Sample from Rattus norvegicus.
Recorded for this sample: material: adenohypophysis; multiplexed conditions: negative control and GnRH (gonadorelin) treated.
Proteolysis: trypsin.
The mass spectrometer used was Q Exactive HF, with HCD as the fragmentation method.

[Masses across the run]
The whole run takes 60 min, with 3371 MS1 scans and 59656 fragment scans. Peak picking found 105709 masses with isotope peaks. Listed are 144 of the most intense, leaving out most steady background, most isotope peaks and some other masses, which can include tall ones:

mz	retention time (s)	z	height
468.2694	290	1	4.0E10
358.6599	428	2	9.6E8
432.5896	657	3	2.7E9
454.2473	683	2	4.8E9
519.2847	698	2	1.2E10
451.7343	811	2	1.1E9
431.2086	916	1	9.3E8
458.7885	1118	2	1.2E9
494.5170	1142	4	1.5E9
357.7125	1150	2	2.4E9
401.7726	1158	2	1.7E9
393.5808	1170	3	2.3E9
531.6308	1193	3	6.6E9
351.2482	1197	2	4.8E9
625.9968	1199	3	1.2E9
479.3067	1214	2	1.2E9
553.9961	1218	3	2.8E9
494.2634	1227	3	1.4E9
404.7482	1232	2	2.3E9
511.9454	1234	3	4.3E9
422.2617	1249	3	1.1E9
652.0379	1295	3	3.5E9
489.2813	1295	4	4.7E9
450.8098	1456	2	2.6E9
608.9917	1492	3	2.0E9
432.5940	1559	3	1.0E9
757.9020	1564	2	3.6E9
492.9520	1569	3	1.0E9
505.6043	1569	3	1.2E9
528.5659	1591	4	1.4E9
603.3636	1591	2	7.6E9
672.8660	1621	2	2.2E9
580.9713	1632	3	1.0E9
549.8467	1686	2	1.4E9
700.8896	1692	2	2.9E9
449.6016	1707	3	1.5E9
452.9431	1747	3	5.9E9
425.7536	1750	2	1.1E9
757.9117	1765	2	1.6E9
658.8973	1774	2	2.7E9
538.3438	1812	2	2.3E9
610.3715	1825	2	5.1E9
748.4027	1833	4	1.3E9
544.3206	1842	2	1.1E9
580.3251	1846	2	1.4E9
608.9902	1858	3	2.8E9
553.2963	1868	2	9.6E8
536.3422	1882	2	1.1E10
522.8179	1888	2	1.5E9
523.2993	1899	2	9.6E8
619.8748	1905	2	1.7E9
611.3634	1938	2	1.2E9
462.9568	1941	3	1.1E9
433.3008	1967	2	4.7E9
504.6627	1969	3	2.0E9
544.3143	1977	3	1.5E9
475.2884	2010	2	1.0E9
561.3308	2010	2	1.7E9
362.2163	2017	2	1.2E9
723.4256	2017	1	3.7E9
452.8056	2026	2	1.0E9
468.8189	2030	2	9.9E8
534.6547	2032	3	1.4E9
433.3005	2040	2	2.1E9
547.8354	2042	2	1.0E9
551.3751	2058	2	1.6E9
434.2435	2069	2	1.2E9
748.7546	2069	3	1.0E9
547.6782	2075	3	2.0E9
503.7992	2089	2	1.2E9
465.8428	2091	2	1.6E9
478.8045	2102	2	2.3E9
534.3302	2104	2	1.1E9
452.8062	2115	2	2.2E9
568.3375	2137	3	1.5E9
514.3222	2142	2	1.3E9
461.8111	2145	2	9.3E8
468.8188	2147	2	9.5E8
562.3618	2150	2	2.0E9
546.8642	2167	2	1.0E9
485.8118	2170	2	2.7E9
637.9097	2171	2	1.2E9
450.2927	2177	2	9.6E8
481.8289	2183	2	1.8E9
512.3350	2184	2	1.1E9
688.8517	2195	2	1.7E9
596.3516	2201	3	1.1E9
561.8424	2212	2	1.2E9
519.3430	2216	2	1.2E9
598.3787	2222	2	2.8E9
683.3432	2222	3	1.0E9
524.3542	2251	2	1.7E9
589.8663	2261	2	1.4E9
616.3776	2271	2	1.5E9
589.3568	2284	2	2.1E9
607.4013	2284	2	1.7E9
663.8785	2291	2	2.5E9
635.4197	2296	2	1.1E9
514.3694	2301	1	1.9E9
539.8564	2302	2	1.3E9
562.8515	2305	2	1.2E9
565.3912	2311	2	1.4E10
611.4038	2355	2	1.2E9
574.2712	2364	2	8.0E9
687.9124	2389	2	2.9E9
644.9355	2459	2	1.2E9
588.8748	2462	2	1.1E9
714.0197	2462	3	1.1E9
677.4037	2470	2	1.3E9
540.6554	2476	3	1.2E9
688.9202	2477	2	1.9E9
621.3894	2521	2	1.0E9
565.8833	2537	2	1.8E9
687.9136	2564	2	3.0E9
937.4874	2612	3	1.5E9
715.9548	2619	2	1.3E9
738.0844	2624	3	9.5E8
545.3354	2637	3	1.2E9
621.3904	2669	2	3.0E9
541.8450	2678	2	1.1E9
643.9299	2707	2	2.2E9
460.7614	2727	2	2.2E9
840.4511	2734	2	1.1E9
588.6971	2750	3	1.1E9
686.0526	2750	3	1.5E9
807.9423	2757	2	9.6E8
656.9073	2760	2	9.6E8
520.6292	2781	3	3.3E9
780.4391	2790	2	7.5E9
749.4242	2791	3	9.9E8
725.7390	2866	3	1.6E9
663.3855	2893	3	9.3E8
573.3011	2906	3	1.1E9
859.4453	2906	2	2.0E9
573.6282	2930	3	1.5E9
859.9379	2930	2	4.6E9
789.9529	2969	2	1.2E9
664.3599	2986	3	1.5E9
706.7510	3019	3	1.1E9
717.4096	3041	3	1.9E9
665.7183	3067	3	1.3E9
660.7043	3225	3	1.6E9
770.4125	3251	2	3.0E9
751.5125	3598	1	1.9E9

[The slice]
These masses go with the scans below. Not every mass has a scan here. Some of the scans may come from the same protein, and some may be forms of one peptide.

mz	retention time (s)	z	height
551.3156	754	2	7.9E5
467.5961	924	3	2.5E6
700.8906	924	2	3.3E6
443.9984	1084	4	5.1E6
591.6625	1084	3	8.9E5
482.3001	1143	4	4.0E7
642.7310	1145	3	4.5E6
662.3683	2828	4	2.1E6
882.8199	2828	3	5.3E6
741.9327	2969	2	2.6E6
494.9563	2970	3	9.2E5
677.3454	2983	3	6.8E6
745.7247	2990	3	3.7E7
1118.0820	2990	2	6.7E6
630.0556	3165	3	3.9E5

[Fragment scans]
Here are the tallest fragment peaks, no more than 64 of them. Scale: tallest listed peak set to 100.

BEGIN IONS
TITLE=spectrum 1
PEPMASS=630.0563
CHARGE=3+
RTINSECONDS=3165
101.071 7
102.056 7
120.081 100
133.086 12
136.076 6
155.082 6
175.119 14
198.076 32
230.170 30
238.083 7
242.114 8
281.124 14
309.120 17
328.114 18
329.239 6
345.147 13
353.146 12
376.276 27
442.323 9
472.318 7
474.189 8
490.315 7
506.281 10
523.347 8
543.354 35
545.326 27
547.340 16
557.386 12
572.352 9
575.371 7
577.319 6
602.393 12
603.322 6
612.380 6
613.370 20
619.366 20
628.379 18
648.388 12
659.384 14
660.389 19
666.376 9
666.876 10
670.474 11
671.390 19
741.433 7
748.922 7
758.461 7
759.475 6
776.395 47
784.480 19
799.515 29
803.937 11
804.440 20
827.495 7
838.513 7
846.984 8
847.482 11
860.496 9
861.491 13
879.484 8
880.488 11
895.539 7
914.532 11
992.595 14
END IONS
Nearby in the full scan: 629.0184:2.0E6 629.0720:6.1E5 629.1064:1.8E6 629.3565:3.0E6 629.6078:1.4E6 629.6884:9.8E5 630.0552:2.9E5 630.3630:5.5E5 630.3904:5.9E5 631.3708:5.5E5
Suggested sequence: [+229.1629]-LLTLEPPGPLPLVSGR (99%)
Protein: SZT2 subunit of KICSTOR complex (Szt2, D3ZUQ8)
Labelled peaks: {"imm E": 102.056, "y1": 175.119, "cleaved tag": 230.170, "y11(2+)": 545.326, "b3": 557.386, "y6": 628.379, "b4": 670.474, "b5": 799.515, "y8": 838.513, "y9": 895.539, "y10": 992.595}

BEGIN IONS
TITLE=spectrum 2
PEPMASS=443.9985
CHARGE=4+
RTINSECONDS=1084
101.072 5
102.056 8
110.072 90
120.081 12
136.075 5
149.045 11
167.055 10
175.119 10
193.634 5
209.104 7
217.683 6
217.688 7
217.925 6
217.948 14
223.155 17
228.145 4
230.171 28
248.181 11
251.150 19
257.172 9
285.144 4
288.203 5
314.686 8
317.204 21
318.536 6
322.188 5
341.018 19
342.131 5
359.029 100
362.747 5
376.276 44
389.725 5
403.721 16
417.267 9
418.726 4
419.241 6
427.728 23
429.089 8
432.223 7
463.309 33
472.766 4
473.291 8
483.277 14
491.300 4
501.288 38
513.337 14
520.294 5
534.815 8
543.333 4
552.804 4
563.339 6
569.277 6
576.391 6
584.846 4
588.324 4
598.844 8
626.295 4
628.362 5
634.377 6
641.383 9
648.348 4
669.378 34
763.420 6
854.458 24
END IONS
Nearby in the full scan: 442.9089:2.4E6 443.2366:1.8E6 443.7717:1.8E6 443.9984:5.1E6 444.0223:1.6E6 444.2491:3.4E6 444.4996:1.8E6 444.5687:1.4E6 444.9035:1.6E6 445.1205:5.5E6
Suggested sequence: [+229.1629]-SPSPAHLPEDHK[+229.1629] (99%)
Protein: La ribonucleoprotein 4B (Larp4b, A0A8I6AUI4)
Labelled peaks: {"imm E": 102.056, "imm H": 110.072, "int AH": 209.104, "int HL-CO": 223.155, "cleaved tag": 230.171, "int HL": 251.150, "y2(2+)": 257.172, "y3(2+)": 314.686, "b1": 317.204, "int AHL": 322.188, "int PED": 342.131, "y1": 376.276, "b6(2+)": 403.721, "y5-H2O(2+)": 418.726, "int PAHL": 419.241, "y5(2+)": 427.728, "a3": 473.291, "b3-H2O": 483.277, "b3": 501.288, "y2": 513.337, "y7(2+)": 552.804, "y8(2+)": 588.324, "y3": 628.362, "a5": 641.383, "b5": 669.378, "y5": 854.458}
Probably mixed in: [+229.1629]-FSVAEHQER, 3+, precursor 444.57. Ions: y1 175.119, y3 432.223, b3 563.339, y4 569.277, b4 634.377, b5 763.420

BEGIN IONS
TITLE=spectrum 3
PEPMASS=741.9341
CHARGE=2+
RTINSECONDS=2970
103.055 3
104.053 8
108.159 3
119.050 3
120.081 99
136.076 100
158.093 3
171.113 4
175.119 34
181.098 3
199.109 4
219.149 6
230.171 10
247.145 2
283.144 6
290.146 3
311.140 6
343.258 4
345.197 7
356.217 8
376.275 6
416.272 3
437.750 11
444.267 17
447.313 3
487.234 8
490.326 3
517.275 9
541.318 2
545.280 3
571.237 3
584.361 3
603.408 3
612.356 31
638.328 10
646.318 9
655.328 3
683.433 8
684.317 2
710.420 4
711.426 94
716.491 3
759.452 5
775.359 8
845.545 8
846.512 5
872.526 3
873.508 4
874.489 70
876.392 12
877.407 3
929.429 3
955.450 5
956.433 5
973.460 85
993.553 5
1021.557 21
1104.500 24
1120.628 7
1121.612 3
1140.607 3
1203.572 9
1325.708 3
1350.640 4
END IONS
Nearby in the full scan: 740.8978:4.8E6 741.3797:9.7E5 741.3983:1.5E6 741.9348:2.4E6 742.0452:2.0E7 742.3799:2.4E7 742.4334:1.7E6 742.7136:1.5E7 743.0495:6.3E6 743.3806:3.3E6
Suggested sequence: [+229.1629]-LFLLEPPGPDR (99%)
Protein: SZT2 subunit of KICSTOR complex (Szt2, D3ZUQ8)
Labelled peaks: {"imm F": 120.081, "y1-NH3": 158.093, "y1": 175.119, "cleaved tag": 230.171, "y2": 290.146, "b1": 343.258, "int LLE": 356.217, "b2": 490.326, "b3": 603.408, "y6": 638.328, "b4": 716.491, "y10": 1140.607}
Probably mixed in: [+229.1629]-DVPAVYFVMPTEENIDR, 3+, precursor 742.05. Ions: b2 444.267, y4 517.275, b3 541.318, b4 612.356, y5 646.318, b5 711.426, y6 775.359, b6 874.489, y8 973.460, b7 1021.557, y9 1104.500, b8 1120.628, y10 1203.572, y11 1350.640

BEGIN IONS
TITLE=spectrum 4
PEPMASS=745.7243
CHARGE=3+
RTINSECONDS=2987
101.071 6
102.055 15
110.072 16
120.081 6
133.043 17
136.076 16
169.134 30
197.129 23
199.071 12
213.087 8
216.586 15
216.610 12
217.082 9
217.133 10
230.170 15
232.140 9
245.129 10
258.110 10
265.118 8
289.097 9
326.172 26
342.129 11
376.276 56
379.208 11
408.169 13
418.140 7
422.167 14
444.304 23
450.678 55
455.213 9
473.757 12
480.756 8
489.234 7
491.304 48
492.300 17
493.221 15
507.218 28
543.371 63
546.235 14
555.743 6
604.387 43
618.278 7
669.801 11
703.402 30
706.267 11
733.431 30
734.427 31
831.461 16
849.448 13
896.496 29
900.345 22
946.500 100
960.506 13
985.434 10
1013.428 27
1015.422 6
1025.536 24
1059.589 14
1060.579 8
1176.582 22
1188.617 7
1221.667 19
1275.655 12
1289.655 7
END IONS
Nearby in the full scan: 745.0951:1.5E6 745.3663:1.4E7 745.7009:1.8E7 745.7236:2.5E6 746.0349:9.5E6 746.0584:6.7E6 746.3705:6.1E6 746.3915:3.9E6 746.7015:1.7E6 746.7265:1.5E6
Suggested sequence: [+229.1629]-TIVC[+57.0215]QESELPDELLFGR (99%)
Protein: LanC like glutathione S-transferase 2 (Lancl2, A0ABK0LJ32)
Labelled peaks: {"imm Q": 101.071, "imm E": 102.055, "imm F": 120.081, "imm C(cam)": 133.043, "cleaved tag": 230.170, "y2": 232.140, "int LPD": 326.172, "int PDE": 342.129, "y3": 379.208, "int C[+57.0215]QE": 418.140, "b2": 444.304, "int ELPD": 455.213, "y8(2+)": 473.757, "y4": 492.300, "b3": 543.371, "b4": 703.402, "y6": 734.427, "b5": 831.461, "y7": 849.448, "y8": 946.500, "b6": 960.506, "y9": 1059.589, "b8": 1176.582, "y10": 1188.617, "y11": 1275.655, "b9": 1289.655}

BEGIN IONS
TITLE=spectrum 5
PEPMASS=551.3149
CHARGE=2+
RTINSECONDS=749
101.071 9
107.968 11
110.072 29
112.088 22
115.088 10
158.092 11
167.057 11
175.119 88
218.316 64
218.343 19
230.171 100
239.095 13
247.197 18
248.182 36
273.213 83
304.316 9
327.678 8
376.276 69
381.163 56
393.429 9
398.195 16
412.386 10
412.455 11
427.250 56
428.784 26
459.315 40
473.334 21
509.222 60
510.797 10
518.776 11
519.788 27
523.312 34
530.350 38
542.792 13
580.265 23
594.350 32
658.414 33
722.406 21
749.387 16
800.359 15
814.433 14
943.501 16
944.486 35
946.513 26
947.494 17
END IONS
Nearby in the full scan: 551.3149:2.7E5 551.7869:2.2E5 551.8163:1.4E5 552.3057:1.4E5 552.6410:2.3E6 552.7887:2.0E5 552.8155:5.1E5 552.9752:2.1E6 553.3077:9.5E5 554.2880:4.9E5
Suggested sequence: unknown

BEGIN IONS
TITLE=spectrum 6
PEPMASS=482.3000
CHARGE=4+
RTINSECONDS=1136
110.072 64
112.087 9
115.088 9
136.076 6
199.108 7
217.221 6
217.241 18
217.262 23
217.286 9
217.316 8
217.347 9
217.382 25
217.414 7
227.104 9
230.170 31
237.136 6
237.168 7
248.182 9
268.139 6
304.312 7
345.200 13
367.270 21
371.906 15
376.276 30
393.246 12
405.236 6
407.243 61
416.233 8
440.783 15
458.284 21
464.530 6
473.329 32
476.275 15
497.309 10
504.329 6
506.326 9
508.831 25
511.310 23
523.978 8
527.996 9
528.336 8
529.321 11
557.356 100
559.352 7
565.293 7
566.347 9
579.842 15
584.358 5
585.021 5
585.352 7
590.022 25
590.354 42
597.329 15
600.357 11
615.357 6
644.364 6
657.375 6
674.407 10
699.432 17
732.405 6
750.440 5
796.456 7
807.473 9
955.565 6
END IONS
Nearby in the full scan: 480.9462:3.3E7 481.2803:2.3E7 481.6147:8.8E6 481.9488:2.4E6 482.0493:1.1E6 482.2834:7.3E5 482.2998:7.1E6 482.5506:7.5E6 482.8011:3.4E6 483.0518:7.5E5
Suggested sequence: [+229.1629]-DAIAGRPPADK[+229.1629]K[+229.1629] (99%)
Protein: Atlastin-3 (Atl3, Q0ZHH6)
Labelled peaks: {"imm R-NH3": 112.087, "cleaved tag": 230.170, "b1": 345.200, "y2(2+)": 367.270, "y6(3+)": 371.906, "y1": 376.276, "b6(2+)": 407.243, "b2": 416.233, "y10(3+)": 504.329, "y5(2+)": 508.831, "b3-H2O": 511.310, "y11(3+)": 527.996, "b3": 529.321, "y6(2+)": 557.356, "b10(2+)": 597.329, "b4": 600.357, "b5": 657.375, "y9(2+)": 699.432, "b6-NH3": 796.456}

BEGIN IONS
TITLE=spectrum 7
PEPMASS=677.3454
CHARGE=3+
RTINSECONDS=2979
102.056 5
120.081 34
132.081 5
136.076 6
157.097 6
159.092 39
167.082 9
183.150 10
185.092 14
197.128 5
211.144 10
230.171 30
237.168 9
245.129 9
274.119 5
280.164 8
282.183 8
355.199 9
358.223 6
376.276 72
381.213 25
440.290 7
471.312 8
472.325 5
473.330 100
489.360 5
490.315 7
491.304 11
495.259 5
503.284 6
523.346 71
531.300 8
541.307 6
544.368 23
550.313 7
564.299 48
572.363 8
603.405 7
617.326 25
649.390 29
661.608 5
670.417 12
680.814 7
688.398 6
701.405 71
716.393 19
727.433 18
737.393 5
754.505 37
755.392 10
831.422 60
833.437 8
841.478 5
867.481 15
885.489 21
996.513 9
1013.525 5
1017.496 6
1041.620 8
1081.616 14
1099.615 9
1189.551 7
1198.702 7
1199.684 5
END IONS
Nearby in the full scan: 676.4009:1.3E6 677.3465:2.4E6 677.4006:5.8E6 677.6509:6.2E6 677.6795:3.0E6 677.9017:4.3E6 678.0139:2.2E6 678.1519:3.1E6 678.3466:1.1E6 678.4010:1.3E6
Suggested sequence: [+229.1629]-SWNVDWGDNGFFK[+229.1629] (99%)
Protein: Cathepsin B (Ctsb, P00787)
Labelled peaks: {"imm F": 120.081, "imm W": 159.092, "cleaved tag": 230.171, "y1": 376.276, "b2": 503.284, "y2": 523.346, "b3": 617.326, "y3": 670.417, "a4": 688.398, "b4": 716.393, "y4": 727.433, "b5": 831.422, "y5": 841.478, "y7": 1013.525, "b6": 1017.496, "b8": 1189.551}

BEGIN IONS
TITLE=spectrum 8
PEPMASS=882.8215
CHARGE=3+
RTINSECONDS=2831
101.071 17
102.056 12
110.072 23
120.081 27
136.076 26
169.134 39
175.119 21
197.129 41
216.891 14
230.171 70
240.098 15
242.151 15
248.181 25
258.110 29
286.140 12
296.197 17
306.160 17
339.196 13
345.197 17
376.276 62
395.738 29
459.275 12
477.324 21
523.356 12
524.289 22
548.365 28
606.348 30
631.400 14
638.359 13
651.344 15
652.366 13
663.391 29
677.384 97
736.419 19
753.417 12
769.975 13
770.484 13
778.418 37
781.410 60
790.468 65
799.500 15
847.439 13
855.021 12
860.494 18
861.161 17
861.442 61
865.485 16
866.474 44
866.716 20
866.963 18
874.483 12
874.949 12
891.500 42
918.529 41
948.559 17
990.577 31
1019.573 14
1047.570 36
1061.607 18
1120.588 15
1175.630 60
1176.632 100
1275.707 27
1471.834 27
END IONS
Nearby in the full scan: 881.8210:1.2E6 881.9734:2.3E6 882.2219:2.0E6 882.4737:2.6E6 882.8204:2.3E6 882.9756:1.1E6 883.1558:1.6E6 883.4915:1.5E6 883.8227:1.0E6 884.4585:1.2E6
Suggested sequence: [+229.1629]-ASAFALQEQPVVN[+0.9840]AVIDDATK[+229.1629] (99%)
Protein: Dihydrolipoyllysine-residue succinyltransferase component of 2-oxoglutarate dehydrogenase complex, mitochondrial (Dlst, Q01205)
Labelled peaks: {"imm Q": 101.071, "imm E": 102.056, "imm F": 120.081, "int PV-CO": 169.134, "int PV": 197.129, "cleaved tag": 230.171, "int QE-H2O": 240.098, "int LQ": 242.151, "int QE": 258.110, "int VN[+0.9840]A": 286.140, "int PVV": 296.197, "y1": 376.276, "b3": 459.275, "y2": 477.324, "y3": 548.365, "b4": 606.348, "y10(2+)": 638.359, "y4": 663.391, "b5": 677.384, "y12(2+)": 736.419, "y5": 778.418, "b6": 790.468, "y6-NH3": 874.483, "y6": 891.500, "b7": 918.529, "y7": 990.577, "a8": 1019.573, "b8": 1047.570, "y8": 1061.607, "b9": 1175.630, "y9": 1176.632, "y10": 1275.707, "y12": 1471.834}

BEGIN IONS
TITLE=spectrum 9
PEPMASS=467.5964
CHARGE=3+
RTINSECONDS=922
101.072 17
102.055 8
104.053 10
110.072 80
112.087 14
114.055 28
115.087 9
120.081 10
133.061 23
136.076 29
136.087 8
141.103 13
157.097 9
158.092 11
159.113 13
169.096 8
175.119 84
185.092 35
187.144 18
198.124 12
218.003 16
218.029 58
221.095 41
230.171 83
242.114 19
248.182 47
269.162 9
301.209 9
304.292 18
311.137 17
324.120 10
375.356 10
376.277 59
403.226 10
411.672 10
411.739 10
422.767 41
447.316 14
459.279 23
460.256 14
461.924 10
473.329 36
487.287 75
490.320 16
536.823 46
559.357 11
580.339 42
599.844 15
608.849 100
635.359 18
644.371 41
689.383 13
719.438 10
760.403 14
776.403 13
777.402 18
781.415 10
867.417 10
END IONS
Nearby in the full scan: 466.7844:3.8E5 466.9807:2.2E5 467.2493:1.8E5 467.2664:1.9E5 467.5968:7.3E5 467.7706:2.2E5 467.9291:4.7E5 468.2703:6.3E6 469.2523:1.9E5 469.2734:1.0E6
Suggested sequence: [+42.0106]-AAGSVESQRPK[+229.1629] (99%)
Protein: DNA-directed RNA polymerase subunit (Polr1f, D4ADH7)
Labelled peaks: {"imm Q": 101.072, "imm E": 102.055, "imm R-NH3": 112.087, "b1": 114.055, "a2": 157.097, "b2": 185.092, "cleaved tag": 230.171, "b3": 242.114, "b4-H2O": 311.137, "y1": 376.277, "y5(2+)": 422.767, "precursor-NH3(3+)": 461.924, "y2": 473.329, "y6(2+)": 487.287, "y7(2+)": 536.823, "y8(2+)": 580.339, "y9-H2O(2+)": 599.844, "y9(2+)": 608.849, "y10-H2O(2+)": 635.359, "y10(2+)": 644.371}

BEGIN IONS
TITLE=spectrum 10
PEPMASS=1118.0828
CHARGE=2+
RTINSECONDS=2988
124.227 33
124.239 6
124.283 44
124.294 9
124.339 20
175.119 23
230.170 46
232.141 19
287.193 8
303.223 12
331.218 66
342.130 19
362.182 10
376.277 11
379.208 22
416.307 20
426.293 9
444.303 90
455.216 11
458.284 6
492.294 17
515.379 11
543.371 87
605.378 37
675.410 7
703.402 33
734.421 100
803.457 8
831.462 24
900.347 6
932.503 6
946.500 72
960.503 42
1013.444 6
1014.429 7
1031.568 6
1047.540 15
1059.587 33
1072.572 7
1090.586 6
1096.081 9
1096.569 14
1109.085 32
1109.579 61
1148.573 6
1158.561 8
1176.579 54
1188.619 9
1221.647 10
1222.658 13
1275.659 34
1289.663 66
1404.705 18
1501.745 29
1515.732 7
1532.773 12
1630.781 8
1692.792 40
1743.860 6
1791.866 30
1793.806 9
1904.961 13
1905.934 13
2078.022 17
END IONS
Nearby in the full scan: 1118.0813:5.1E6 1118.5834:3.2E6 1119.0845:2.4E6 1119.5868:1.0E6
The same neutral mass as scan 4, at another charge and at about the same time. Recurring here: that scan's y2, y3, y4, y6, y8, y9, y10 and y11.
Suggested sequence: [+229.1629]-TIVC[+57.0215]QESELPDELLFGR (99%)
Protein: LanC like glutathione S-transferase 2 (Lancl2, A0ABK0LJ32)
Labelled peaks: {"y1": 175.119, "cleaved tag": 230.170, "y2": 232.141, "a1": 303.223, "b1": 331.218, "int PDE": 342.130, "y3-NH3": 362.182, "y3": 379.208, "a2": 416.307, "b2-H2O": 426.293, "b2": 444.303, "int ELPD": 455.216, "y4": 492.294, "a3": 515.379, "b3": 543.371, "y5": 605.378, "a4": 675.410, "b4": 703.402, "y6": 734.421, "b5": 831.462, "a6": 932.503, "y8": 946.500, "b6": 960.503, "b7": 1047.540, "y9": 1059.587, "precursor-H2O(2+)": 1109.085, "precursor-H2O(2+) iso1": 1109.579, "b8-H2O": 1158.561, "b8": 1176.579, "y10": 1188.619, "y11": 1275.659, "b9": 1289.663, "y12": 1404.705, "b11": 1501.745, "y13-NH3": 1515.732, "y13": 1532.773, "b12": 1630.781, "y14": 1692.792, "b13": 1743.860, "y15": 1791.866, "y16": 1904.961}

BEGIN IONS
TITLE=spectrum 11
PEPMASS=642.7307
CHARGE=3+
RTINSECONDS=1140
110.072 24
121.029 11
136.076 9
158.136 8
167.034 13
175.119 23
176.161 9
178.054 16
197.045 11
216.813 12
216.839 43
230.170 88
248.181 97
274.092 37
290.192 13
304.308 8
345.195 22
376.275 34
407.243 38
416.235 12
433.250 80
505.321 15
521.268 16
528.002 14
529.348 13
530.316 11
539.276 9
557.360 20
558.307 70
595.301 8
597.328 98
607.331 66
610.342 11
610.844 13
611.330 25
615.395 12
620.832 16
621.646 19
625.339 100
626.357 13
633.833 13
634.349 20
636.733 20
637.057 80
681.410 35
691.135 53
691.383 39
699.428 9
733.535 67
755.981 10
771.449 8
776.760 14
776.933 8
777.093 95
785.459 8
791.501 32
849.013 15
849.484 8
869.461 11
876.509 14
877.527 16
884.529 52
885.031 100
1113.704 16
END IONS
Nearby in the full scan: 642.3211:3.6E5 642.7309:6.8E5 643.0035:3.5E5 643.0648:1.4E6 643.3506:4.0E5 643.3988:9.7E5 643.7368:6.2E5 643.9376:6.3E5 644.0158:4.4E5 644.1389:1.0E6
The same neutral mass as scan 6, in a different charge state and at about the same time. Recurring here: that scan's b1, b2, b6(2+), b10(2+), y1, y6(2+), y9(2+) and y11(3+).
Suggested sequence: [+229.1629]-DAIAGRPPADK[+229.1629]K[+229.1629] (99%)
Protein: Atlastin-3 (Atl3, Q0ZHH6)
Labelled peaks: {"cleaved tag": 230.170, "b1": 345.195, "y1": 376.275, "b6(2+)": 407.243, "b2": 416.235, "y11(3+)": 528.002, "y6(2+)": 557.360, "b10(2+)": 597.328, "precursor-H2O(3+)": 636.733, "precursor-NH3(3+)": 637.057, "y9(2+)": 699.428, "y2": 733.535, "y10(2+)": 755.981, "y11(2+)": 791.501, "y6": 1113.704}

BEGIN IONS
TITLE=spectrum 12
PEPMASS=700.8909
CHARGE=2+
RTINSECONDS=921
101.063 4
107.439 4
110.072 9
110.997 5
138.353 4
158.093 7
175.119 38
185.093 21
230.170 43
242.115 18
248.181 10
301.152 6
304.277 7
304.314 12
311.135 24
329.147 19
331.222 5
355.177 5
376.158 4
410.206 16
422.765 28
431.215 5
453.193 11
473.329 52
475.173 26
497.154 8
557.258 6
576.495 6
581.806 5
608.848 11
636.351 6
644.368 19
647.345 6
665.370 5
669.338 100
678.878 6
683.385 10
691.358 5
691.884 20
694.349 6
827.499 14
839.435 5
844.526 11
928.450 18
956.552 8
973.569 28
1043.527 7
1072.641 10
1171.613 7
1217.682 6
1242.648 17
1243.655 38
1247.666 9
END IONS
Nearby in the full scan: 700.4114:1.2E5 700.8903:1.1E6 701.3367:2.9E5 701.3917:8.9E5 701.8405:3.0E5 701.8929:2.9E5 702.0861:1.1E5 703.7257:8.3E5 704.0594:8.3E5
Same neutral mass as scan 9, at another charge and at about the same time. The peaks in common include scan 9's b2, b3, y2, y5(2+), y9(2+) and y10(2+).
Suggested sequence: [+42.0106]-AAGSVESQRPK[+229.1629] (99%)
Protein: DNA-directed RNA polymerase subunit (Polr1f, D4ADH7)
Labelled peaks: {"b2": 185.093, "cleaved tag": 230.170, "b3": 242.115, "a4": 301.152, "b4-H2O": 311.135, "b4": 329.147, "b5-H2O": 410.206, "y5(2+)": 422.765, "y2": 473.329, "b6": 557.258, "y9(2+)": 608.848, "y10(2+)": 644.368, "precursor-H2O(2+)": 691.884, "y5-NH3": 827.499, "y5": 844.526, "b9": 928.450, "y6": 973.569, "y7": 1072.641}

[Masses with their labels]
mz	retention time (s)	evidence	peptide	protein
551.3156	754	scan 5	unknown	-
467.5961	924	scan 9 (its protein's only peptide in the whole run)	[+42.0106]-AAGSVESQRPK[+229.1629]	Polr1f (rests on one peptide)
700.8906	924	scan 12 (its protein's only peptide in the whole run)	[+42.0106]-AAGSVESQRPK[+229.1629]	Polr1f (rests on one peptide)
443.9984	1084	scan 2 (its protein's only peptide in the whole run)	[+229.1629]-SPSPAHLPEDHK[+229.1629]	Larp4b (rests on one peptide)
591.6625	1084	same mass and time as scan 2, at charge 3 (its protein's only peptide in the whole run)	[+229.1629]-SPSPAHLPEDHK[+229.1629]	Larp4b (rests on one peptide)
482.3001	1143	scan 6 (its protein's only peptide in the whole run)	[+229.1629]-DAIAGRPPADK[+229.1629]K[+229.1629]	Atl3 (rests on one peptide)
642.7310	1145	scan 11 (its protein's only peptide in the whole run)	[+229.1629]-DAIAGRPPADK[+229.1629]K[+229.1629]	Atl3 (rests on one peptide)
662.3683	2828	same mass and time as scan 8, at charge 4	[+229.1629]-ASAFALQEQPVVN[+0.9840]AVIDDATK[+229.1629]	Dlst
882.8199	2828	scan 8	[+229.1629]-ASAFALQEQPVVN[+0.9840]AVIDDATK[+229.1629]	Dlst
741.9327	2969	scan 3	[+229.1629]-LFLLEPPGPDR	Szt2
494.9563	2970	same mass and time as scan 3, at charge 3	[+229.1629]-LFLLEPPGPDR	Szt2
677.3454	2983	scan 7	[+229.1629]-SWNVDWGDNGFFK[+229.1629]	Ctsb
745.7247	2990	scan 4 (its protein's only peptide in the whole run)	[+229.1629]-TIVC[+57.0215]QESELPDELLFGR	Lancl2 (rests on one peptide)
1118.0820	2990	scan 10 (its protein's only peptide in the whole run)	[+229.1629]-TIVC[+57.0215]QESELPDELLFGR	Lancl2 (rests on one peptide)
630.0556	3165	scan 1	[+229.1629]-LLTLEPPGPLPLVSGR	Szt2

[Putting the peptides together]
- Scans 1 and 3: 2 peptides of SZT2 subunit of KICSTOR complex (Szt2, D3ZUQ8). These scans cover residues 764-779 and 3281-3291 of its 3431 residues.